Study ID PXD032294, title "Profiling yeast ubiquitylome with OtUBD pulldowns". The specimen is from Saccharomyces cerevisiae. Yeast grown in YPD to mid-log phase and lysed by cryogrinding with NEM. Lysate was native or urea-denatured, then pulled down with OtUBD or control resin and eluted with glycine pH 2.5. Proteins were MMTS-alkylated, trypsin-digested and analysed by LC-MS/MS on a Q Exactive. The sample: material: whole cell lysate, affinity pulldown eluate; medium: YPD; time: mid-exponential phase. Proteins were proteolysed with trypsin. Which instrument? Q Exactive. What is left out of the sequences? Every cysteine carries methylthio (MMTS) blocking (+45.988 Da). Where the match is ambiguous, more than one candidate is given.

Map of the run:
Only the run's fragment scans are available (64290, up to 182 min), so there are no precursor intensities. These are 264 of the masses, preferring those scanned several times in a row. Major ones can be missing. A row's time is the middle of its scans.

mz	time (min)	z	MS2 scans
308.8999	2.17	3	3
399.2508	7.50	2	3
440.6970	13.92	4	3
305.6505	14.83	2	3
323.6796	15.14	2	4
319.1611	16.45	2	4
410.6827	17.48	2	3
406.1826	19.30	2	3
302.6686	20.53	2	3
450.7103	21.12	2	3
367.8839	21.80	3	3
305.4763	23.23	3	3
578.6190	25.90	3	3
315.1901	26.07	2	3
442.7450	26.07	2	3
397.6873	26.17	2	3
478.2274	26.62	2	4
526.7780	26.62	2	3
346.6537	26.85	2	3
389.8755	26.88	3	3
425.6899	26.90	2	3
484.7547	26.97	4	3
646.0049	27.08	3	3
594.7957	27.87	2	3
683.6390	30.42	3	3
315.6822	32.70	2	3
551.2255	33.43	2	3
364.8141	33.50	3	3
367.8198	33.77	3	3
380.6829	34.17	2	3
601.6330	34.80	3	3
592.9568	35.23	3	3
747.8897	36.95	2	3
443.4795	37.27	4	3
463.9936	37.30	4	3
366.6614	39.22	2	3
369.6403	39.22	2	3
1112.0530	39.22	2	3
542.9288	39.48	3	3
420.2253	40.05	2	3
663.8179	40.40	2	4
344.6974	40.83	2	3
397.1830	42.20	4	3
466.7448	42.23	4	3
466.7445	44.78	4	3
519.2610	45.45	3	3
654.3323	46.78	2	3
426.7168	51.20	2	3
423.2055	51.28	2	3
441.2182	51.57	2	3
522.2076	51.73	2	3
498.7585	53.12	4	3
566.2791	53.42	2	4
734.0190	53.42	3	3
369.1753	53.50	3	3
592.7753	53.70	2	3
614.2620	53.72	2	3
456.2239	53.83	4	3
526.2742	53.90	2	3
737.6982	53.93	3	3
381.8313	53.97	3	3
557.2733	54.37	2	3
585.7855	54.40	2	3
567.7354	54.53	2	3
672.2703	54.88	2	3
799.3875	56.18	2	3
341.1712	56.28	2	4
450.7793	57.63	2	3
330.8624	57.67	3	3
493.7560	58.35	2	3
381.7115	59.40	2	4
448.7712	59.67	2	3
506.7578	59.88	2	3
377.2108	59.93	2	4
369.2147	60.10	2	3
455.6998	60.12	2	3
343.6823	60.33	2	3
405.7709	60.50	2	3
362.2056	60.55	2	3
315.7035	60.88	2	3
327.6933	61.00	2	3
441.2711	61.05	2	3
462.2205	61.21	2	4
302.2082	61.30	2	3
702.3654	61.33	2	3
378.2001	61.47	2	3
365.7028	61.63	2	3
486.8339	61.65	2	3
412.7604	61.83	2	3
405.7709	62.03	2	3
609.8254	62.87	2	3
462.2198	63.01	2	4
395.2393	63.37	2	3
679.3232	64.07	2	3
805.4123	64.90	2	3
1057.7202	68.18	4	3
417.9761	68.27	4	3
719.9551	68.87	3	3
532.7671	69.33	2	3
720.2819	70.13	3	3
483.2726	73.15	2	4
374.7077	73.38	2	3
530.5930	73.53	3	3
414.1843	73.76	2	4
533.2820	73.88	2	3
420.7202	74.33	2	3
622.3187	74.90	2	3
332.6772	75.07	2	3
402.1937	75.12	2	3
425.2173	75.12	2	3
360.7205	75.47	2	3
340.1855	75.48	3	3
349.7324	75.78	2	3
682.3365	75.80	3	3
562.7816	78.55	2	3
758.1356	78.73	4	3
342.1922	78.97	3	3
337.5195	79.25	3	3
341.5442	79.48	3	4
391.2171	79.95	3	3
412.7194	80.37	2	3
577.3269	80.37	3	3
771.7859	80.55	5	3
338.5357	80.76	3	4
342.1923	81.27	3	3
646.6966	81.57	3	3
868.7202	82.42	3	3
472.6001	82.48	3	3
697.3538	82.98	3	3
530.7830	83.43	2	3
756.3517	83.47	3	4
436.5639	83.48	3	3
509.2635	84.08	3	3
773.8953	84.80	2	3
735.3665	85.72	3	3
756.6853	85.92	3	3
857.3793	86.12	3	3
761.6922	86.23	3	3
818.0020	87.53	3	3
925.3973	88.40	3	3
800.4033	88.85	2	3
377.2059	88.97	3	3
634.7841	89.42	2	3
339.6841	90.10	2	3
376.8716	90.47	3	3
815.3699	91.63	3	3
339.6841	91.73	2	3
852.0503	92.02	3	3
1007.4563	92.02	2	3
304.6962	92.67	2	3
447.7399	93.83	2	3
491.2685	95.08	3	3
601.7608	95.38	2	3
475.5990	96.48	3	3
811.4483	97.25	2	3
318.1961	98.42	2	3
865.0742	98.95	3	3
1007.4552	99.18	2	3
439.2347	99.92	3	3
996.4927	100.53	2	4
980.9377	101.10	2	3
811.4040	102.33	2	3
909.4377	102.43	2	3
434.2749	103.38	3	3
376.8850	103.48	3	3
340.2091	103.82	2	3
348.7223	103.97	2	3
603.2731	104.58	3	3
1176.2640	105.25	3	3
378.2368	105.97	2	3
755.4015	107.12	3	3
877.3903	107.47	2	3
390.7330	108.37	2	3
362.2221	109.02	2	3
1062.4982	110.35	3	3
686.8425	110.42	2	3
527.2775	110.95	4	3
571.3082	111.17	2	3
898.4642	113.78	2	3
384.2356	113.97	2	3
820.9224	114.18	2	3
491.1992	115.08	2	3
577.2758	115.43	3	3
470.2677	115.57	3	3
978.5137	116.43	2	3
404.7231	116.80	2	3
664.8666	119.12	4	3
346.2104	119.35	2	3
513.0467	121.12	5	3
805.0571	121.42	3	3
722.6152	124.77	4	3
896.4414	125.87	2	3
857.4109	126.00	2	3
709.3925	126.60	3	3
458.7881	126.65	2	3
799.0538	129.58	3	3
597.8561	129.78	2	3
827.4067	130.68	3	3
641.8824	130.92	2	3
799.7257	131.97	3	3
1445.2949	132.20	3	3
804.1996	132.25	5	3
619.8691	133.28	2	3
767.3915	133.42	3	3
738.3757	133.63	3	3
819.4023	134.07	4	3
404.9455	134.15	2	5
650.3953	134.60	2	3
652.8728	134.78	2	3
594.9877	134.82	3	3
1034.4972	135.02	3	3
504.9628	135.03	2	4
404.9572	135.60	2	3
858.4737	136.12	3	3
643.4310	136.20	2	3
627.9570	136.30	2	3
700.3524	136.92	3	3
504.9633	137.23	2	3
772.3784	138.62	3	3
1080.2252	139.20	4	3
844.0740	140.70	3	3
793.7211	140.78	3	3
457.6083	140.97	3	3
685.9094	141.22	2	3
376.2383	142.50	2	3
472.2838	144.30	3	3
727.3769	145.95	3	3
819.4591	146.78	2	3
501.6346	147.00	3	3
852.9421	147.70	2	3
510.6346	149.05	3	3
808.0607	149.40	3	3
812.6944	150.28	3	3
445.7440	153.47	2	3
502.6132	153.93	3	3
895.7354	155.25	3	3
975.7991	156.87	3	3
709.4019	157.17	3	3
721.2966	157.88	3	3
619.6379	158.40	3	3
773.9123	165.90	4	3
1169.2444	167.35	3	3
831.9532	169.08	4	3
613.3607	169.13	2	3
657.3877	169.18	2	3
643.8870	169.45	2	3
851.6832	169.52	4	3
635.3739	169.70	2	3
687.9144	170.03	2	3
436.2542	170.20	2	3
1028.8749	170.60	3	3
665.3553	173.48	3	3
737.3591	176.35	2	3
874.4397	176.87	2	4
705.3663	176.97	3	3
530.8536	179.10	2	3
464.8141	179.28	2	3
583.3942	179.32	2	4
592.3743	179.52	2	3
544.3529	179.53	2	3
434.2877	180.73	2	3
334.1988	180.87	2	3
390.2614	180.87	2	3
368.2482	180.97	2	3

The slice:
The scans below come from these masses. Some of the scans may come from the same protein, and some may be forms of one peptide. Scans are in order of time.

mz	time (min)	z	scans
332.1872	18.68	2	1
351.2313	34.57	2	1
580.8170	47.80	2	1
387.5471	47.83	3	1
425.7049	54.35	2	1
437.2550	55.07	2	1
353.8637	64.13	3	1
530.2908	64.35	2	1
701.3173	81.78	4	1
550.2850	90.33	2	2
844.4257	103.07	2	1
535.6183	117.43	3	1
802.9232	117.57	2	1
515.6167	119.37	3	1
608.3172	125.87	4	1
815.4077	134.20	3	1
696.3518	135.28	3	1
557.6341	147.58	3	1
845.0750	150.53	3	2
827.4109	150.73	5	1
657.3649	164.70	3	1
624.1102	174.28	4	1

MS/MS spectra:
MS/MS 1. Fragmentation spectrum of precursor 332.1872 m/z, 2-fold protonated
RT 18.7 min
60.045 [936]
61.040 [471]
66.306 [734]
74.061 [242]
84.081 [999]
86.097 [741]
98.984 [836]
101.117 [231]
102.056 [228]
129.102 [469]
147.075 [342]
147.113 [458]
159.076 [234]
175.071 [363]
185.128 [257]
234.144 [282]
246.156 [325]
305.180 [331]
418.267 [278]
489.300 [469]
Assignments: 147.113 [y1]; 234.144 [y2]; 305.180 [y3]; 418.267 [y4]; 489.300 [y5]; 175.071 [b2]; 129.102 [y1-H2O]; 60.045 [a1]; 147.075 [a2]; 159.076 [int SA]; 185.128 [int AL]; 84.081 [immonium K-NH3]; 86.097 [immonium L/I]
Proposed peptides:
- SSALASK, probability 99%

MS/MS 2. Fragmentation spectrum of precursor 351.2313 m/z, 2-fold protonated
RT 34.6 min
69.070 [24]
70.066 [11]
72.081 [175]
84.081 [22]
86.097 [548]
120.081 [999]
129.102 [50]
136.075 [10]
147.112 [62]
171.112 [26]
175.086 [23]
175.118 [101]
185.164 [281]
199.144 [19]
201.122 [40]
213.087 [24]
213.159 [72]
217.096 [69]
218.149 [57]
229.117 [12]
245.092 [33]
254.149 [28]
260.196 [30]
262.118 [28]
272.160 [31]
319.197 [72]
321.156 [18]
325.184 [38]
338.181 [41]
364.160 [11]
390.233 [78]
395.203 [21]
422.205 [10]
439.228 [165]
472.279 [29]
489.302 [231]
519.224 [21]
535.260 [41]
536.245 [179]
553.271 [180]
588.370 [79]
Assignments: 147.112 [y1]; 218.149 [y2]; 319.197 [y3]; 390.233 [y4]; 489.302 [y5]; 588.370 [y6]; 213.159 [b2]; 129.102 [y1-H2O]; 201.122 [y2-NH3]; 472.279 [y5-NH3]; 185.164 [a2]; 171.112 [int VA]; 199.144 [int VV]; 254.149 [int VAT-H2O]; 272.160 [int VAT]; 72.081 [immonium V]; 84.081 [immonium K-NH3]; 86.097 [immonium L/I]
Proposed peptides:
- IVVATAK, probability 99%

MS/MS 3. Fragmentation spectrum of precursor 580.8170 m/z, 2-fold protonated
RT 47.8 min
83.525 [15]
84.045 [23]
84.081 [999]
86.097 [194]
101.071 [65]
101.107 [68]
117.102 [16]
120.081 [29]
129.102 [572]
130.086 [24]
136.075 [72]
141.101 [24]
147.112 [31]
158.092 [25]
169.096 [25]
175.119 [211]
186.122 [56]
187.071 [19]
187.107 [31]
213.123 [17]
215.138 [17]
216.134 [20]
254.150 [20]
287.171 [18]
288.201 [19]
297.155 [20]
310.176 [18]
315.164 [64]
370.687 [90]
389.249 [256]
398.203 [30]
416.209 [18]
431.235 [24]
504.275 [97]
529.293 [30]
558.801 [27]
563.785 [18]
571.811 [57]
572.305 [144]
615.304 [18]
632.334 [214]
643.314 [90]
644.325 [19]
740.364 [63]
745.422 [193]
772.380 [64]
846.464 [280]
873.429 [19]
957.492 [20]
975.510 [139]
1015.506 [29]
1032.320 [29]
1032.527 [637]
Assignments: 175.119 [y1]; 288.201 [y2]; 389.249 [y3]; 504.275 [y4]; 632.334 [y5]; 745.422 [y6]; 846.464 [y7]; 975.510 [y8]; 1032.527 [y9]; 186.122 [b2]; 315.164 [b3]; 416.209 [b4]; 529.293 [b5]; 772.380 [b7]; 873.429 [b8]; 158.092 [y1-NH3]; 615.304 [y5-NH3]; 957.492 [y8-H2O]; 1015.506 [y9-NH3]; 169.096 [b2-NH3]; 297.155 [b3-H2O]; 398.203 [b4-H2O]; 101.107 [a1]; 287.171 [a3]; 571.811 [precursor-H2O++]; 572.305 [precursor-NH3++]; 187.071 [int GE]; 215.138 [int TL]; 84.045 [immonium E-H2O]; 84.081 [immonium K-NH3]; 86.097 [immonium L/I]; 101.071 [immonium Q]
Proposed peptides:
- KGETLQDTIR, probability 99%

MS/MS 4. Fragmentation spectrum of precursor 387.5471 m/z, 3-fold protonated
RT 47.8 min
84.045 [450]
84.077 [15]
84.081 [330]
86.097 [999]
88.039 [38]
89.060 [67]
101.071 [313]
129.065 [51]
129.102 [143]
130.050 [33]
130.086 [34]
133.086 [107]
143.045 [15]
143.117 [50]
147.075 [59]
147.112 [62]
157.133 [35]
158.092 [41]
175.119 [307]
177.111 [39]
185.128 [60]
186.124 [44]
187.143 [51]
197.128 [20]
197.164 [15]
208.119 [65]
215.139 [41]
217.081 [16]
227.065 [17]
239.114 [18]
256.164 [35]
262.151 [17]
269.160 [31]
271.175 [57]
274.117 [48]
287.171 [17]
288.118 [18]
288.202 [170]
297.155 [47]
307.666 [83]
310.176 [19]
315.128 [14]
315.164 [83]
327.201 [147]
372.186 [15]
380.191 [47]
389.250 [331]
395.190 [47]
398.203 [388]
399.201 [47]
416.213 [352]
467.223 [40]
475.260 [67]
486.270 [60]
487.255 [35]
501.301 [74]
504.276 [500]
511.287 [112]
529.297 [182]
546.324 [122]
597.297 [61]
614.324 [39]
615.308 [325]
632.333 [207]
Same neutral mass as scan 3, in a different charge state and at about the same time. Recurring here: scan 3's b3, b4, b5, y1, y2, y3, y4 and y5.
Assignments: 175.119 [y1]; 288.202 [y2]; 389.250 [y3]; 504.276 [y4]; 632.333 [y5]; 186.124 [b2]; 315.164 [b3]; 416.213 [b4]; 529.297 [b5]; 158.092 [y1-NH3]; 271.175 [y2-NH3]; 486.270 [y4-H2O]; 487.255 [y4-NH3]; 614.324 [y5-H2O]; 615.308 [y5-NH3]; 307.666 [y5-H2O++]; 297.155 [b3-H2O]; 398.203 [b4-H2O]; 511.287 [b5-H2O]; 287.171 [a3]; 501.301 [a5]; 187.143 [int TL-CO]; 197.128 [int TL-H2O]; 215.139 [int TL]; 217.081 [int DT]; 288.118 [int GET]; 84.045 [immonium E-H2O]; 84.081 [immonium K-NH3]; 86.097 [immonium L/I]; 88.039 [immonium D]; 101.071 [immonium Q]
Proposed peptides:
- KGETLQDTIR, probability 99%

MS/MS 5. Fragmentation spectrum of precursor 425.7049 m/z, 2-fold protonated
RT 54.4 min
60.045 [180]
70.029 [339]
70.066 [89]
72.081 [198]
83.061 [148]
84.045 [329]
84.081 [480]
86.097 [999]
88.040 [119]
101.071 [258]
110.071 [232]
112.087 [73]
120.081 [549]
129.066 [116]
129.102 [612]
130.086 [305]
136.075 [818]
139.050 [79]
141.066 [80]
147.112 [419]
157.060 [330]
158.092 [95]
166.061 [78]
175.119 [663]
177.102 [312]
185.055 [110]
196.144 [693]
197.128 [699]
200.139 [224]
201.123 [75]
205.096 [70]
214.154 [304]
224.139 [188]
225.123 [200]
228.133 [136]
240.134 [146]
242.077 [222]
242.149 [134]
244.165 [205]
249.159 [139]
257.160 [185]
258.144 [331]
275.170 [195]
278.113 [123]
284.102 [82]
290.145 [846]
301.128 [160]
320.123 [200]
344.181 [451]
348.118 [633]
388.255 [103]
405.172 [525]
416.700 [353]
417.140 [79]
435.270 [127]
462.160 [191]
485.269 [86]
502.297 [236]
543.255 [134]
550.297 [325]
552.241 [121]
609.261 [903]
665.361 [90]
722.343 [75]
Assignments: 175.119 [y1]; 290.145 [y2]; 405.172 [y3]; 552.241 [y4]; 609.261 [y5]; 722.343 [y6]; 242.149 [b2]; 158.092 [y1-NH3]; 224.139 [b2-H2O]; 225.123 [b2-NH3]; 543.255 [b5-H2O]; 101.071 [a1]; 214.154 [a2]; 416.700 [precursor-H2O++]; 320.123 [int GFD]; 84.045 [immonium Q-NH3]; 86.097 [immonium L/I]; 88.040 [immonium D]; 112.087 [immonium R-NH3]; 120.081 [immonium F]
Proposed peptides:
- QLGFDDR, probability 99%

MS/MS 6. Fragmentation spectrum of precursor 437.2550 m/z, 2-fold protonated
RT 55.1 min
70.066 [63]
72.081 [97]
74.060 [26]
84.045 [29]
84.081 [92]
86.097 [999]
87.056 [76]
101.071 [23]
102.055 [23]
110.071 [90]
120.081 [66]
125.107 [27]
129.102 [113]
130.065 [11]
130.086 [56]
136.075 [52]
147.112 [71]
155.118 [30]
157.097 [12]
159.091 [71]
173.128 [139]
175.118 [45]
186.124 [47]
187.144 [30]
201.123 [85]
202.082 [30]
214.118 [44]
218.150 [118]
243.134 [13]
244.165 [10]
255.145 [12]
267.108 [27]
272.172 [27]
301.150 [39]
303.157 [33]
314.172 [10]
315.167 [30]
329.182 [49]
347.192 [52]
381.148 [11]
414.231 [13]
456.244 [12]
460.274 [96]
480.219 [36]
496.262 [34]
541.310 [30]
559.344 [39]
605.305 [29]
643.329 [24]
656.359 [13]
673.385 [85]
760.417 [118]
Assignments: 147.112 [y1]; 218.150 [y2]; 347.192 [y3]; 460.274 [y4]; 559.344 [y5]; 673.385 [y6]; 760.417 [y7]; 201.123 [b2]; 315.167 [b3]; 414.231 [b4]; 656.359 [b6]; 129.102 [y1-H2O]; 130.086 [y1-NH3]; 329.182 [y3-H2O]; 173.128 [a2]; 186.124 [int NV-CO]; 202.082 [int SN]; 214.118 [int NV]; 243.134 [int LE]; 301.150 [int SNV]; 314.172 [int LEA]; 456.244 [int NVLE]; 72.081 [immonium V]; 84.045 [immonium E-H2O]; 84.081 [immonium K-NH3]; 86.097 [immonium L/I]; 87.056 [immonium N]; 102.055 [immonium E]
Proposed peptides:
- LSNVLEAK, probability 99%

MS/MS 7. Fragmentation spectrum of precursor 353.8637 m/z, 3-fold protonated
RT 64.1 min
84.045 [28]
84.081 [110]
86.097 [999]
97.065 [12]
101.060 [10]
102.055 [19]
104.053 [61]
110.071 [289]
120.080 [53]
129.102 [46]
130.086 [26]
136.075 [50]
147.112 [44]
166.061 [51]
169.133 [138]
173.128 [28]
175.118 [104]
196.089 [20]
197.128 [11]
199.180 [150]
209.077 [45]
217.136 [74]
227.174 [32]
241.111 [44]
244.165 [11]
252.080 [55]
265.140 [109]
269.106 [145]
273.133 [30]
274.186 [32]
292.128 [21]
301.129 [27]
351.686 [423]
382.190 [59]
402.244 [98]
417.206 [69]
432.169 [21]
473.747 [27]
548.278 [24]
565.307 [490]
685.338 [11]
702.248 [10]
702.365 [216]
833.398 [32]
Assignments: 175.118 [y1]; 274.186 [y2]; 402.244 [y3]; 565.307 [y4]; 702.365 [y5]; 351.686 [y5++]; 833.398 [y6]; 417.206 [y6++]; 473.747 [y7++]; 227.174 [b2]; 548.278 [y4-NH3]; 685.338 [y5-NH3]; 199.180 [a2]; 241.111 [int MH-CO]; 269.106 [int MH]; 273.133 [int HY-CO]; 292.128 [int YQ]; 301.129 [int HY]; 382.190 [int LMH]; 432.169 [int MHY]; 84.045 [immonium Q-NH3]; 86.097 [immonium L/I]; 104.053 [immonium M]; 110.071 [immonium H]; 136.075 [immonium Y]
Proposed peptides:
- LLMHYQVR, probability 99%

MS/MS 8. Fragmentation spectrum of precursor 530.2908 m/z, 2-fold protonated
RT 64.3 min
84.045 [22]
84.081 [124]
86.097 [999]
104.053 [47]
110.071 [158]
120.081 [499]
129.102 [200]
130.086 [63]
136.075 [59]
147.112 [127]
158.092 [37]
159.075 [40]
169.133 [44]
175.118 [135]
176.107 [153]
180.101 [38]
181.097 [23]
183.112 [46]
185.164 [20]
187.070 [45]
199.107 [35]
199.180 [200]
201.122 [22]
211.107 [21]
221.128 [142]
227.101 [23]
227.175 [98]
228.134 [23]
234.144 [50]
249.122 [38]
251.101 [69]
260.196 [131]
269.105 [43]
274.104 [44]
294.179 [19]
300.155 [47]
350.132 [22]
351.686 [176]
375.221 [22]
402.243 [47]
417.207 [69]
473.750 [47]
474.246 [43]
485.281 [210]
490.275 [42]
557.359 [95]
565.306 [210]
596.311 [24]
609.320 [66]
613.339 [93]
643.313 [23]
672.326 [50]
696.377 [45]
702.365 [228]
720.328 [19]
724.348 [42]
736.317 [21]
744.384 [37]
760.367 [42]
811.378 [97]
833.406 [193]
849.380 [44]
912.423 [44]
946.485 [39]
The same neutral mass as scan 7, at another charge and at about the same time. Recurring here: that scan's y1, y3, y4, y5, y5++, y6, y6++ and y7++.
Assignments: 175.118 [y1]; 402.243 [y3]; 565.306 [y4]; 702.365 [y5]; 351.686 [y5++]; 833.406 [y6]; 417.207 [y6++]; 946.485 [y7]; 473.750 [y7++]; 227.175 [b2]; 158.092 [y1-NH3]; 199.180 [a2]; 228.134 [int QV]; 269.105 [int MH]; 84.045 [immonium Q-NH3]; 86.097 [immonium L/I]; 104.053 [immonium M]; 110.071 [immonium H]; 136.075 [immonium Y]
Proposed peptides:
- LLMHYQVR, probability 99%
Looks chimeric with: FTSDAYDLK [z=2] - 147.112 [y1]; 249.122 [b2]; 260.196 [y2]; 375.221 [y3]; 609.320 [y5]; 724.348 [y6]; 811.378 [y7]; 912.423 [y8]

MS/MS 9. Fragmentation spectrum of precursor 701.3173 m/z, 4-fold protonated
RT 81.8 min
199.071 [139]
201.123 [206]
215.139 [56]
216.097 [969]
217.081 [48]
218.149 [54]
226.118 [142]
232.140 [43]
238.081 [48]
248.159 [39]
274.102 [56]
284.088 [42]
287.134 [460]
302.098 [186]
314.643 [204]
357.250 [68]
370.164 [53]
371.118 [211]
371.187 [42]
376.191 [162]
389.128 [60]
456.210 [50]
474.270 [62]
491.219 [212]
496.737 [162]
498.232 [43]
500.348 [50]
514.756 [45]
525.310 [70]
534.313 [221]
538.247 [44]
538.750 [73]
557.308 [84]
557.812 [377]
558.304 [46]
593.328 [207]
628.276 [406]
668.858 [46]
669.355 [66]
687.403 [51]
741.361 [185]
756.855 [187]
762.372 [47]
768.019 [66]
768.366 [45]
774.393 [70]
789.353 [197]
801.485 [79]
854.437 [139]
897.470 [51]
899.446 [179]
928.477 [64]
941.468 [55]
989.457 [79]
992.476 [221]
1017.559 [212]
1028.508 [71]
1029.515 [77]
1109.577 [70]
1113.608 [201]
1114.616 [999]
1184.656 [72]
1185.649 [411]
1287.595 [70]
Assignments: 376.191 [y3]; 491.219 [y4]; 628.276 [y5]; 314.643 [y5++]; 741.361 [y6]; 371.187 [y6++]; 854.437 [y7]; 941.468 [y8]; 1028.508 [y9]; 514.756 [y9++]; 1287.595 [y12]; 756.855 [y14++]; 302.098 [b3]; 389.128 [b4]; 284.088 [b3-H2O]; 371.118 [b4-H2O]; 274.102 [a3]; 1029.515 [y9 iso1]
Proposed peptides:
- DGESLSSSVHYQPQGSDSSLLHDNSR, probability 90%

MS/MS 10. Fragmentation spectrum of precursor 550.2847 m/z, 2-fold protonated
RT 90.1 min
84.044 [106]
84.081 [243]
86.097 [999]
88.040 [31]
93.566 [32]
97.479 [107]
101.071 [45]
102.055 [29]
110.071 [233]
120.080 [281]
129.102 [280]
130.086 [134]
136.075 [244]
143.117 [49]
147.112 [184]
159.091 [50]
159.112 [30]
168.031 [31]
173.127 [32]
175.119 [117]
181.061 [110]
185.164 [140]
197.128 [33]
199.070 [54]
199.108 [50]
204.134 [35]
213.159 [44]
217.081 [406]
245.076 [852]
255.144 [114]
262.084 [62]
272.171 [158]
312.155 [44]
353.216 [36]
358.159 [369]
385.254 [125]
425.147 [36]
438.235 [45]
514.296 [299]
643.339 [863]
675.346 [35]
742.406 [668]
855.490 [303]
Assignments: 175.119 [y1]; 272.171 [y2]; 385.254 [y3]; 514.296 [y4]; 643.339 [y5]; 742.406 [y6]; 855.490 [y7]; 245.076 [b2]; 358.159 [b3]; 255.144 [y2-NH3]; 88.040 [a1]; 217.081 [a2]; 185.164 [int LV-CO]; 213.159 [int LV]; 84.044 [immonium E-H2O]; 86.097 [immonium L/I]; 102.055 [immonium E]
Proposed peptides:
- DELVEELPR, probability 99%

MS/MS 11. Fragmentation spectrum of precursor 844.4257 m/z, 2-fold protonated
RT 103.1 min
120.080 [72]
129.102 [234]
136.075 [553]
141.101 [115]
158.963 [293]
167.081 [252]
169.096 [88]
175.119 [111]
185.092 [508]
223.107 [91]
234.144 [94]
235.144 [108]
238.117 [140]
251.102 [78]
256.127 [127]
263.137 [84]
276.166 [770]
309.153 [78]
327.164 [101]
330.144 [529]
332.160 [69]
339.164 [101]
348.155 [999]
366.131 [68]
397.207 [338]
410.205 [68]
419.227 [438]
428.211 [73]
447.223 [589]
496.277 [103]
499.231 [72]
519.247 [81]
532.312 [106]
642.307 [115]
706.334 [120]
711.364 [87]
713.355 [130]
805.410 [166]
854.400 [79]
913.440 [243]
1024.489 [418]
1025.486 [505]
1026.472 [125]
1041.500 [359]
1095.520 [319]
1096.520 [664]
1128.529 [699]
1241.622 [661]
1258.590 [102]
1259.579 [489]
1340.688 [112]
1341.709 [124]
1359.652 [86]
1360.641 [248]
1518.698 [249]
Assignments: 234.144 [y2]; 397.207 [y3]; 496.277 [y4]; 711.364 [y6]; 913.440 [y8]; 1041.500 [y10]; 1128.529 [y11]; 1241.622 [y12]; 1340.688 [y13]; 185.092 [b2]; 348.155 [b3]; 447.223 [b4]; 129.102 [y1-H2O]; 167.081 [b2-H2O]; 330.144 [b3-H2O]; 419.227 [a4]; 223.107 [int SY-CO]; 235.144 [int YV-CO]; 251.102 [int SY]; 263.137 [int YV]; 136.075 [immonium Y]
Proposed peptides:
- PSYVLSGAAMNTVYSK, probability 99%

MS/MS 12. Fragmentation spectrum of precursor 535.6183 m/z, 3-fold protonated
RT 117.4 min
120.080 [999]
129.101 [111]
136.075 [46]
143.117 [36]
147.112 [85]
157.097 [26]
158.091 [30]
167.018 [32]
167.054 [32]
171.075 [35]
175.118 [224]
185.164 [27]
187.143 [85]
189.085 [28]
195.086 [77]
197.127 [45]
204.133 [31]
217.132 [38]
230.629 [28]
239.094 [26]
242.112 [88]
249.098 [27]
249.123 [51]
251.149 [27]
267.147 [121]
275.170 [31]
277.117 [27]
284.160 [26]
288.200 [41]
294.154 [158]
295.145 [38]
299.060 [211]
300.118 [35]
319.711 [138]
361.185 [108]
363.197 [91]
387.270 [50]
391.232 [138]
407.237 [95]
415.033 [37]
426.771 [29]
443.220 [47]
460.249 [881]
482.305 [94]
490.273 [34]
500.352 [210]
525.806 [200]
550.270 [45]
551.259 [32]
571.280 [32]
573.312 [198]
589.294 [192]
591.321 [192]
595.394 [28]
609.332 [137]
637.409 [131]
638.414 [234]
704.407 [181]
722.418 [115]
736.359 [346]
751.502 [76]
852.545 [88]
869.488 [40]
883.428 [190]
Assignments: 175.118 [y1]; 363.197 [y3]; 460.249 [y4]; 230.629 [y4++]; 589.294 [y5]; 295.145 [y5++]; 736.359 [y6]; 883.428 [y7]; 195.086 [b2]; 294.154 [b3]; 407.237 [b4]; 609.332 [b6]; 722.418 [b7]; 869.488 [b8]; 158.091 [y1-NH3]; 443.220 [y4-NH3]; 571.280 [y5-H2O]; 490.273 [b5-H2O]; 591.321 [b6-H2O]; 704.407 [b7-H2O]; 171.075 [int ST-H2O]; 189.085 [int ST]; 249.123 [int FE-CO]; 277.117 [int FE]; 120.080 [immonium F]
Proposed peptides:
- GHVITTIFFEPSTR, probability 99%

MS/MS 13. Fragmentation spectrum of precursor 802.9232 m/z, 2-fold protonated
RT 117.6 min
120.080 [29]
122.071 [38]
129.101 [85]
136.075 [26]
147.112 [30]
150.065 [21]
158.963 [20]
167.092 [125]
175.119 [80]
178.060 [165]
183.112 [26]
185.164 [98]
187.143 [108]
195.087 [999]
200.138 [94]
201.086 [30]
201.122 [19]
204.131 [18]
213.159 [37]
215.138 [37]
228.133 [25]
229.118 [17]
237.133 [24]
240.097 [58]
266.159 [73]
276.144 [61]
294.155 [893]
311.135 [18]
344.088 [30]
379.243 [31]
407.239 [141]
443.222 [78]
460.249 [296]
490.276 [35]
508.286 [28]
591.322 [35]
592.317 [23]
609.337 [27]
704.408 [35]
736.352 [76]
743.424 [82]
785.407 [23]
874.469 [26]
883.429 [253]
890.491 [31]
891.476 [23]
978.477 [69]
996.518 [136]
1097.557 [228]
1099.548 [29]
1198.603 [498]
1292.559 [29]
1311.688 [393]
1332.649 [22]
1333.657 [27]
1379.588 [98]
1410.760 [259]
Same neutral mass as scan 12, at another charge and at about the same time. Shared peaks include that scan's b2, b3, b4, b6, y1, y4, y6 and y7.
Assignments: 175.119 [y1]; 460.249 [y4]; 736.352 [y6]; 883.429 [y7]; 996.518 [y8]; 1097.557 [y9]; 1198.603 [y10]; 1311.688 [y11]; 1410.760 [y12]; 195.087 [b2]; 294.155 [b3]; 407.239 [b4]; 508.286 [b5]; 609.337 [b6]; 443.222 [y4-NH3]; 276.144 [b3-H2O]; 490.276 [b5-H2O]; 591.322 [b6-H2O]; 704.408 [b7-H2O]; 167.092 [a2]; 266.159 [a3]; 379.243 [a4]; 185.164 [int VI-CO]; 187.143 [int IT-CO]; 213.159 [int VI]; 215.138 [int IT]; 237.133 [int HV]; 120.080 [immonium F]
Proposed peptides:
- GHVITTIFFEPSTR, probability 99%

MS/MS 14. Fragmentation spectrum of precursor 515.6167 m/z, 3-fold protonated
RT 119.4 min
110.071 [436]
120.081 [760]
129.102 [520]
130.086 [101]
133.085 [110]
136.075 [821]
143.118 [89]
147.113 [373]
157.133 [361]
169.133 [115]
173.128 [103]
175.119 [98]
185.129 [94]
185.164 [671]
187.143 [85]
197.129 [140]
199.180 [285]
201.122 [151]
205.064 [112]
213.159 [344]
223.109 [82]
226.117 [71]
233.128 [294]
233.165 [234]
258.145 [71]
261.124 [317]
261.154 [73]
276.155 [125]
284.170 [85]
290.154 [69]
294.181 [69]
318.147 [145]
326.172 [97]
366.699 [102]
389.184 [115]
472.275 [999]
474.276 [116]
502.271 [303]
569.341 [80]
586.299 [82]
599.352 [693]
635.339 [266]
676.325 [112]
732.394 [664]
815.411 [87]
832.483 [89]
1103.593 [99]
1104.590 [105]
Assignments: 147.113 [y1]; 276.155 [y2]; 472.275 [y4]; 635.339 [y5]; 732.394 [y6]; 366.699 [y6++]; 185.129 [b2]; 389.184 [b4]; 502.271 [b5]; 129.102 [y1-H2O]; 130.086 [y1-NH3]; 258.145 [y2-H2O]; 157.133 [a2]; 474.276 [a5]; 318.147 [int IM(ox)G]; 326.172 [int PVE]; 136.075 [immonium Y]
Proposed peptides:
- AIM(ox)GLPLTPYPVEK, probability 99%

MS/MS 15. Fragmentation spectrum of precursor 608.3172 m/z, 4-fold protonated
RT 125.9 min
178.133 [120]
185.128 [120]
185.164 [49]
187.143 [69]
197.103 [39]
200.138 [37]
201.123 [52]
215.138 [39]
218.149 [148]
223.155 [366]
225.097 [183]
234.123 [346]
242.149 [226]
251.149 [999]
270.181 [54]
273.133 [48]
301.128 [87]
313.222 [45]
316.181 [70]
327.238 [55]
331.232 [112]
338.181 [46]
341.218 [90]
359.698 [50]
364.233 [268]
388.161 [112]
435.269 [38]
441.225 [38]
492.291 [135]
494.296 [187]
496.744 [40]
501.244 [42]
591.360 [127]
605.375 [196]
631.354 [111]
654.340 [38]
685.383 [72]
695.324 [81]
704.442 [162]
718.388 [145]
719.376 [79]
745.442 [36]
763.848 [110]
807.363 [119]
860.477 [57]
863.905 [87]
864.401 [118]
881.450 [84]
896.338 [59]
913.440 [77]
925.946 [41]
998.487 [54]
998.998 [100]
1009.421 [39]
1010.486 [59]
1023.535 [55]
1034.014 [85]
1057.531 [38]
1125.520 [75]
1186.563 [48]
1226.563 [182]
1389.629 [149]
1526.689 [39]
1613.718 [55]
Assignments: 218.149 [y2]; 331.232 [y3]; 494.296 [y4]; 631.354 [y5]; 316.181 [y5++]; 718.388 [y6]; 359.698 [y6++]; 881.450 [y7]; 441.225 [y7++]; 1010.486 [y8]; 1125.520 [y9]; 1226.563 [y10]; 1389.629 [y11]; 695.324 [y11++]; 1526.689 [y12]; 763.848 [y12++]; 1613.718 [y13]; 807.363 [y13++]; 863.905 [y14++]; 913.440 [y15++]; 998.487 [y17++]; 1034.014 [y18++]; 251.149 [b2]; 364.233 [b3]; 435.269 [b4]; 492.291 [b5]; 605.375 [b6]; 704.442 [b7]; 200.138 [y2-H2O]; 201.123 [y2-NH3]; 313.222 [y3-H2O]; 496.744 [y8-H2O++]; 223.155 [a2]; 185.128 [int IA]; 197.103 [int SH-CO]; 225.097 [int SH]; 242.149 [int IAG]; 270.181 [int GLV]; 273.133 [int HY-CO]; 301.128 [int HY]; 338.181 [int ISH]; 341.218 [int AGLV]; 388.161 [int SHY]; 501.244 [int ISHY]; 864.401 [y14++ iso1]
Proposed peptides:
- IHIAGLVISHYTDEYSHYLAK, probability 99%

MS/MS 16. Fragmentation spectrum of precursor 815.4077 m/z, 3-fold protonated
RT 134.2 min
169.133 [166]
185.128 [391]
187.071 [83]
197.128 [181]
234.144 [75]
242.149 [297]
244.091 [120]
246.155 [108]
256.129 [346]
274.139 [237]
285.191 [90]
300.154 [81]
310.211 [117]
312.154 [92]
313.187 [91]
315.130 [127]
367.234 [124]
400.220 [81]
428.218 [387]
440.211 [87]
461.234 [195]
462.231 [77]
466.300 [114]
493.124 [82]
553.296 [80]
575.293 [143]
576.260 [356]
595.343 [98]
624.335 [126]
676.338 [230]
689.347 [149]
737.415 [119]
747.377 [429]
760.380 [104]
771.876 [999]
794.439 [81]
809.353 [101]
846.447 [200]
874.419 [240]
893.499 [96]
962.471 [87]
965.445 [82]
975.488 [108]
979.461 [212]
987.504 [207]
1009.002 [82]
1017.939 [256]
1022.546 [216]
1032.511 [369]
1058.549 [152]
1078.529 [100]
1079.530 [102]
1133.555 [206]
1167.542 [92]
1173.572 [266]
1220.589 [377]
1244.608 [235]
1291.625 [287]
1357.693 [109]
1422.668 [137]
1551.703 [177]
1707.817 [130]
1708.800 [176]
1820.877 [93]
Assignments: 234.144 [y2]; 575.293 [y5]; 676.338 [y6]; 747.377 [y7]; 846.447 [y8]; 975.488 [y9]; 1032.511 [y10]; 1133.555 [y11]; 1220.589 [y12]; 1291.625 [y13]; 1422.668 [y14]; 1551.703 [y15]; 1707.817 [y17]; 1820.877 [y18]; 1009.002 [y20++]; 185.128 [b2]; 242.149 [b3]; 313.187 [b4]; 428.218 [b5]; 624.335 [b7]; 737.415 [b8]; 794.439 [b9]; 893.499 [b10]; 1022.546 [b11]; 285.191 [a4]; 400.220 [a5]; 169.133 [int PV-CO]; 187.071 [int AD]; 197.128 [int PV]; 244.091 [int GAD]; 300.154 [int EVA]; 310.211 [int PVL]; 312.154 [int DPV]; 315.130 [int AGAD]; 367.234 [int PVLG]; 466.300 [int PVLGV]; 595.343 [int PVLGVE]
Proposed peptides:
- LAGADPVLGVEMASTGEVATFGHSK, probability 99%

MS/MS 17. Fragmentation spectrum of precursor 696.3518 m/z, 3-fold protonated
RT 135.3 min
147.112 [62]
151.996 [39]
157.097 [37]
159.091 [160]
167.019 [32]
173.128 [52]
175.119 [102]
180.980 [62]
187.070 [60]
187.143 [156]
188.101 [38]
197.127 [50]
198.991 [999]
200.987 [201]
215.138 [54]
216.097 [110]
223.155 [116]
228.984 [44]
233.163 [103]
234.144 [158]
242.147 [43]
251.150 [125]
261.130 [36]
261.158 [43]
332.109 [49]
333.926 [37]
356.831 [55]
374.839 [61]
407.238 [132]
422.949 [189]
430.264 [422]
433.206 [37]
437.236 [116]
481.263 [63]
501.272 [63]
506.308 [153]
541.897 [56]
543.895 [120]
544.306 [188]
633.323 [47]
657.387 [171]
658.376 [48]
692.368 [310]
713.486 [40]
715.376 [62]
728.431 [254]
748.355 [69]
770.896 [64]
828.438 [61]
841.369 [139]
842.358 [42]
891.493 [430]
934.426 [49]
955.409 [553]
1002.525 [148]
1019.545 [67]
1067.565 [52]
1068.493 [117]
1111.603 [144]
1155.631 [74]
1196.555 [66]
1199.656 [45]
Assignments: 147.112 [y1]; 234.144 [y2]; 430.264 [y4]; 544.306 [y5]; 657.387 [y6]; 728.431 [y7]; 891.493 [y8]; 1019.545 [y9]; 251.150 [b2]; 407.238 [b4]; 506.308 [b5]; 692.368 [b7]; 841.369 [b8]; 955.409 [b9]; 1068.493 [b10]; 1196.555 [b11]; 1002.525 [y9-NH3]; 501.272 [y9-H2O++]; 223.155 [a2]; 157.097 [int GV]; 187.070 [int GE]; 197.127 [int PV]; 242.147 [int IQ]
Proposed peptides:
- HLGVVGECNIQYALNPVSK, probability 99%

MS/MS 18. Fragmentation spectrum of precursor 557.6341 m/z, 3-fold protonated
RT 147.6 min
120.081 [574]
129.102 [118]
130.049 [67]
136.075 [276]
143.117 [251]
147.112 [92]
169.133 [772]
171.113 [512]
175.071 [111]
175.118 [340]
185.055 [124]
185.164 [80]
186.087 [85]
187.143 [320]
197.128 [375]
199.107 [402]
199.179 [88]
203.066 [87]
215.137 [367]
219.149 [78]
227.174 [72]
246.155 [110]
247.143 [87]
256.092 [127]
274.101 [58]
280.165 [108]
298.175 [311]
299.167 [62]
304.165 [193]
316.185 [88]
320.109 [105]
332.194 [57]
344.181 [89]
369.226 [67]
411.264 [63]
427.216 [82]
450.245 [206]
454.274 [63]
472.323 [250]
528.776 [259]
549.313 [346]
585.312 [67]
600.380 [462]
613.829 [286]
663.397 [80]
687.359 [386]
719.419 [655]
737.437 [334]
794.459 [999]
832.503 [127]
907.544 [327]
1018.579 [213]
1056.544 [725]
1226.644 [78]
Assignments: 175.118 [y1]; 246.155 [y2]; 472.323 [y4]; 600.380 [y5]; 737.437 [y6]; 369.226 [y6++]; 794.459 [y7]; 907.544 [y8]; 454.274 [y8++]; 1056.544 [y9]; 528.776 [y9++]; 585.312 [y10++]; 1226.644 [y11]; 613.829 [y11++]; 687.359 [y12++]; 199.107 [b2]; 298.175 [b3]; 280.165 [b3-H2O]; 171.113 [a2]; 169.133 [int PV-CO]; 197.128 [int PV]; 199.179 [int LI-CO]; 219.149 [int VF-CO]; 227.174 [int LI]; 247.143 [int VF]; 304.165 [int VFG]; 320.109 [int GIC]; 120.081 [immonium F]
Proposed peptides:
- TPVFGICLGHQLIAR, probability 99%

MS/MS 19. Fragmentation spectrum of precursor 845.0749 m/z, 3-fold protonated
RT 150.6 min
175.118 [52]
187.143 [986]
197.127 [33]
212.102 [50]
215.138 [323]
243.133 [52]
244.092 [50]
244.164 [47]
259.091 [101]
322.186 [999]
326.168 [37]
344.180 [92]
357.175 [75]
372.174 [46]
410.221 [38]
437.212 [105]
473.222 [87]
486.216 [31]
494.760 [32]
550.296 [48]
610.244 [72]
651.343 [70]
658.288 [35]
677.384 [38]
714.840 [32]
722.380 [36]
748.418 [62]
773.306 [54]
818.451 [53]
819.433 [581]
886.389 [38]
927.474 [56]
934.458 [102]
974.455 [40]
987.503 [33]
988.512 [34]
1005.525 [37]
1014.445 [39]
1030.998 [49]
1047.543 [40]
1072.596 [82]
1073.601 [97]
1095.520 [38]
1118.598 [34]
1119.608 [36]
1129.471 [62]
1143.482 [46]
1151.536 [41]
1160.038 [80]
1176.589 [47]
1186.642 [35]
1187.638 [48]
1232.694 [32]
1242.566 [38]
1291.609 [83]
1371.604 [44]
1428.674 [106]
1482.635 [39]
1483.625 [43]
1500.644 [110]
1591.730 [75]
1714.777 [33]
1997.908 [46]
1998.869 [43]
Assignments: nothing assigned
Proposed peptides: unknown

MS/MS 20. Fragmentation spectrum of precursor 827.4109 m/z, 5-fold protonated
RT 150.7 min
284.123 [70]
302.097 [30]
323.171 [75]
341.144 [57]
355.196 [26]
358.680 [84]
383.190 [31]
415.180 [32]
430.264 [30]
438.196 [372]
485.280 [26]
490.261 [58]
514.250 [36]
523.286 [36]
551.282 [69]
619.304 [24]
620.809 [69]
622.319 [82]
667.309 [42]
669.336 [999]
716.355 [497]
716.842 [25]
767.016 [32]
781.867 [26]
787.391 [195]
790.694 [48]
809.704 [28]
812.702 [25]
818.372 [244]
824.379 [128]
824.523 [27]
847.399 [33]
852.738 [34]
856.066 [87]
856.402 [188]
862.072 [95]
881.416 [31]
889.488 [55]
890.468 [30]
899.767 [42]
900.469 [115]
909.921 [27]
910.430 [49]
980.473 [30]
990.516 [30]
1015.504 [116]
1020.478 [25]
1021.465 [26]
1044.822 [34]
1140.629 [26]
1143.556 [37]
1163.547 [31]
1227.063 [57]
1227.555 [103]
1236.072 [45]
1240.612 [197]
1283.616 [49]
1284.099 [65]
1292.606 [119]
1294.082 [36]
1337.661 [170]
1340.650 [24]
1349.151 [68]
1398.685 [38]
Assignments: 490.261 [y4]; 619.304 [y5]; 716.355 [y6]; 358.680 [y6++]; 787.391 [y7]; 900.469 [y8]; 1015.504 [y9]; 1143.556 [y10]; 1240.612 [y11]; 620.809 [y11++]; 1337.661 [y12]; 669.336 [y12++]; 302.097 [b3]; 415.180 [b4]; 514.250 [b5]; 881.416 [b8]; 980.473 [b9]; 667.309 [b12++]; 716.842 [b13++]; 1020.478 [b19++]; 767.016 [b22+++]; 790.694 [b23+++]; 1236.072 [b24++]; 824.379 [b24+++]; 1292.606 [b25++]; 862.072 [b25+++]; 1349.151 [b26++]; 899.767 [b26+++]; 1398.685 [b27++]; 1227.063 [b24-H2O++]; 1227.555 [b24-NH3++]; 1284.099 [b25-NH3++]; 1340.650 [b26-NH3++]; 323.171 [int PPQ]; 341.144 [int PQD]; 438.196 [int PPQD]; 551.282 [int PPQDL]; 622.319 [int PPQDLA]
Proposed peptides:
- N(deam)GELVMHVVSEHVENAGVHSGDATLIVPPQDLAPETVDR, probability 95%

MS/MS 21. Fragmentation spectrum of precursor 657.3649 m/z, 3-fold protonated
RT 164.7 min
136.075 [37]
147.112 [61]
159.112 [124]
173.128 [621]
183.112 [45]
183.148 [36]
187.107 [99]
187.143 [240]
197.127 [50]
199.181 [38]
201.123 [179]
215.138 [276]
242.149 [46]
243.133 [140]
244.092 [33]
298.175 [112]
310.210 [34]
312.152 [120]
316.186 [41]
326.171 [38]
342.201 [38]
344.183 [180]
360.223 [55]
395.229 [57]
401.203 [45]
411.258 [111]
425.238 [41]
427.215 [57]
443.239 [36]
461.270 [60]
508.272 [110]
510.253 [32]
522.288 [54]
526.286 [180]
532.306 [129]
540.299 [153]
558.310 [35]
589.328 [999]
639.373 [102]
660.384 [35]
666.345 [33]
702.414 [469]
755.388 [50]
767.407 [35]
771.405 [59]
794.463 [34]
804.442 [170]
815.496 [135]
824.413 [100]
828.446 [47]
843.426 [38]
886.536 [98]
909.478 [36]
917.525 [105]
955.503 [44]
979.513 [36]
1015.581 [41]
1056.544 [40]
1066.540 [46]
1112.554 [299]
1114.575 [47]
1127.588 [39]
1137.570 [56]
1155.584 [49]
Assignments: 147.112 [y1]; 360.223 [y4]; 461.270 [y5]; 532.306 [y6]; 589.328 [y7]; 702.414 [y8]; 815.496 [y9]; 886.536 [y10]; 1015.581 [y11]; 755.388 [b8]; 955.503 [b10]; 1155.584 [b12]; 666.345 [b7-H2O]; 824.413 [b9-H2O]; 1066.540 [b11-H2O]; 1137.570 [b12-H2O]; 1127.588 [a12]; 242.149 [int LGA]; 326.171 [int PID]; 342.201 [int IDL]; 401.203 [int ASLE]
Proposed peptides:
- TSGPIDLASLEALLGATGGVK, probability 99%

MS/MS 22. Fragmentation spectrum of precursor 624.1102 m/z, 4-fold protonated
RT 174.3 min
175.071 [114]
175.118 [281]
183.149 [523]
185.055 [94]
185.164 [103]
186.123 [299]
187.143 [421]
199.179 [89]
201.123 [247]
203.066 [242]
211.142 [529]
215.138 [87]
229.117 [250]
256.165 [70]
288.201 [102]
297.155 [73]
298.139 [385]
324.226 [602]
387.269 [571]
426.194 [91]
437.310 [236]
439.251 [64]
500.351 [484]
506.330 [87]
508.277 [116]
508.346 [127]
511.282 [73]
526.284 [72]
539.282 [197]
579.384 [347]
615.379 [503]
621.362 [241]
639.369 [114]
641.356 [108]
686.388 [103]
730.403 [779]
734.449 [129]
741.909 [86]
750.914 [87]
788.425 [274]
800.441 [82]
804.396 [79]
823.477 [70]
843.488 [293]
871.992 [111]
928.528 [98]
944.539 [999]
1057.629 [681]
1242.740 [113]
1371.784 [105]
Assignments: 175.118 [y1]; 288.201 [y2]; 387.269 [y3]; 500.351 [y4]; 615.379 [y5]; 730.403 [y6]; 843.488 [y7]; 944.539 [y8]; 1057.629 [y9]; 1242.740 [y11]; 1371.784 [y12]; 686.388 [y12++]; 750.914 [y13++]; 800.441 [y14++]; 203.066 [b2]; 526.284 [b5]; 639.369 [b6]; 823.477 [b8]; 741.909 [y13-H2O++]; 185.055 [b2-H2O]; 298.139 [b3-H2O]; 508.277 [b5-H2O]; 621.362 [b6-H2O]; 734.449 [b7-H2O]; 175.071 [a2]; 183.149 [int LP-CO]; 186.123 [int GK]; 187.143 [int LT-CO]; 201.123 [int SL]; 211.142 [int LP]; 215.138 [int LT]; 229.117 [int VE]; 256.165 [int LAA]; 324.226 [int LPL]; 437.310 [int LPLL]; 508.346 [int PLLLA]; 579.384 [int PLLLAA]
Proposed peptides:
- DSLPLLLAAVEEGKLTIDDIVLR, probability 99%

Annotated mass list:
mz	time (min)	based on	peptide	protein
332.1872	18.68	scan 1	SSALASK	URA2 (or a close relative)
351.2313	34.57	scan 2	IVVATAK	URA2
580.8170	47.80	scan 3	KGETLQDTIR	URA2
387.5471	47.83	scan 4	KGETLQDTIR	URA2
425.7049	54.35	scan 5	QLGFDDR	URA2
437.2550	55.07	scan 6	LSNVLEAK	URA2
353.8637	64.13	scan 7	LLMHYQVR	URA2
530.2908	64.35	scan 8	LLMHYQVR	URA2
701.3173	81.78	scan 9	DGESLSSSVHYQPQGSDSSLLHDNSR	KRE6
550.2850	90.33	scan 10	DELVEELPR	URA2
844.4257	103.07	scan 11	PSYVLSGAAMNTVYSK	URA2
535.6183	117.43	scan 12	GHVITTIFFEPSTR	URA2
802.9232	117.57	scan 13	GHVITTIFFEPSTR	URA2
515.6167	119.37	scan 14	AIM(ox)GLPLTPYPVEK	URA2
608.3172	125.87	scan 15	IHIAGLVISHYTDEYSHYLAK	URA2
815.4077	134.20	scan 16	LAGADPVLGVEMASTGEVATFGHSK	URA2
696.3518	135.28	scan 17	HLGVVGECNIQYALNPVSK	URA2
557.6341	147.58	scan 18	TPVFGICLGHQLIAR	URA2
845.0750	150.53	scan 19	unknown	-
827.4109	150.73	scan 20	N(deam)GELVMHVVSEHVENAGVHSGDATLIVPPQDLAPETVDR	URA2
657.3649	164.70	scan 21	TSGPIDLASLEALLGATGGVK	PTC2
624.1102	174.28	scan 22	DSLPLLLAAVEEGKLTIDDIVLR	URA2

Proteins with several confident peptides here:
- Scans 1, 2, 3, 4, 5, 6, 7, 8, 10, 11, 12, 13, 14, 15, 16, 17, 18, 20 and 22: 16 peptides of Multifunctional protein URA2 (URA2, P07259). These scans cover residues 89-97, 104-124, 287-294, 296-310, 701-719, 733-739, 915-921, 1136-1151, 1190-1235, 1288-1301, 1319-1343, 1742-1764, 1949-1962, 1990-1999 and 2080-2087 of its 2214 residues. 1 of the peptides could also come from a close relative.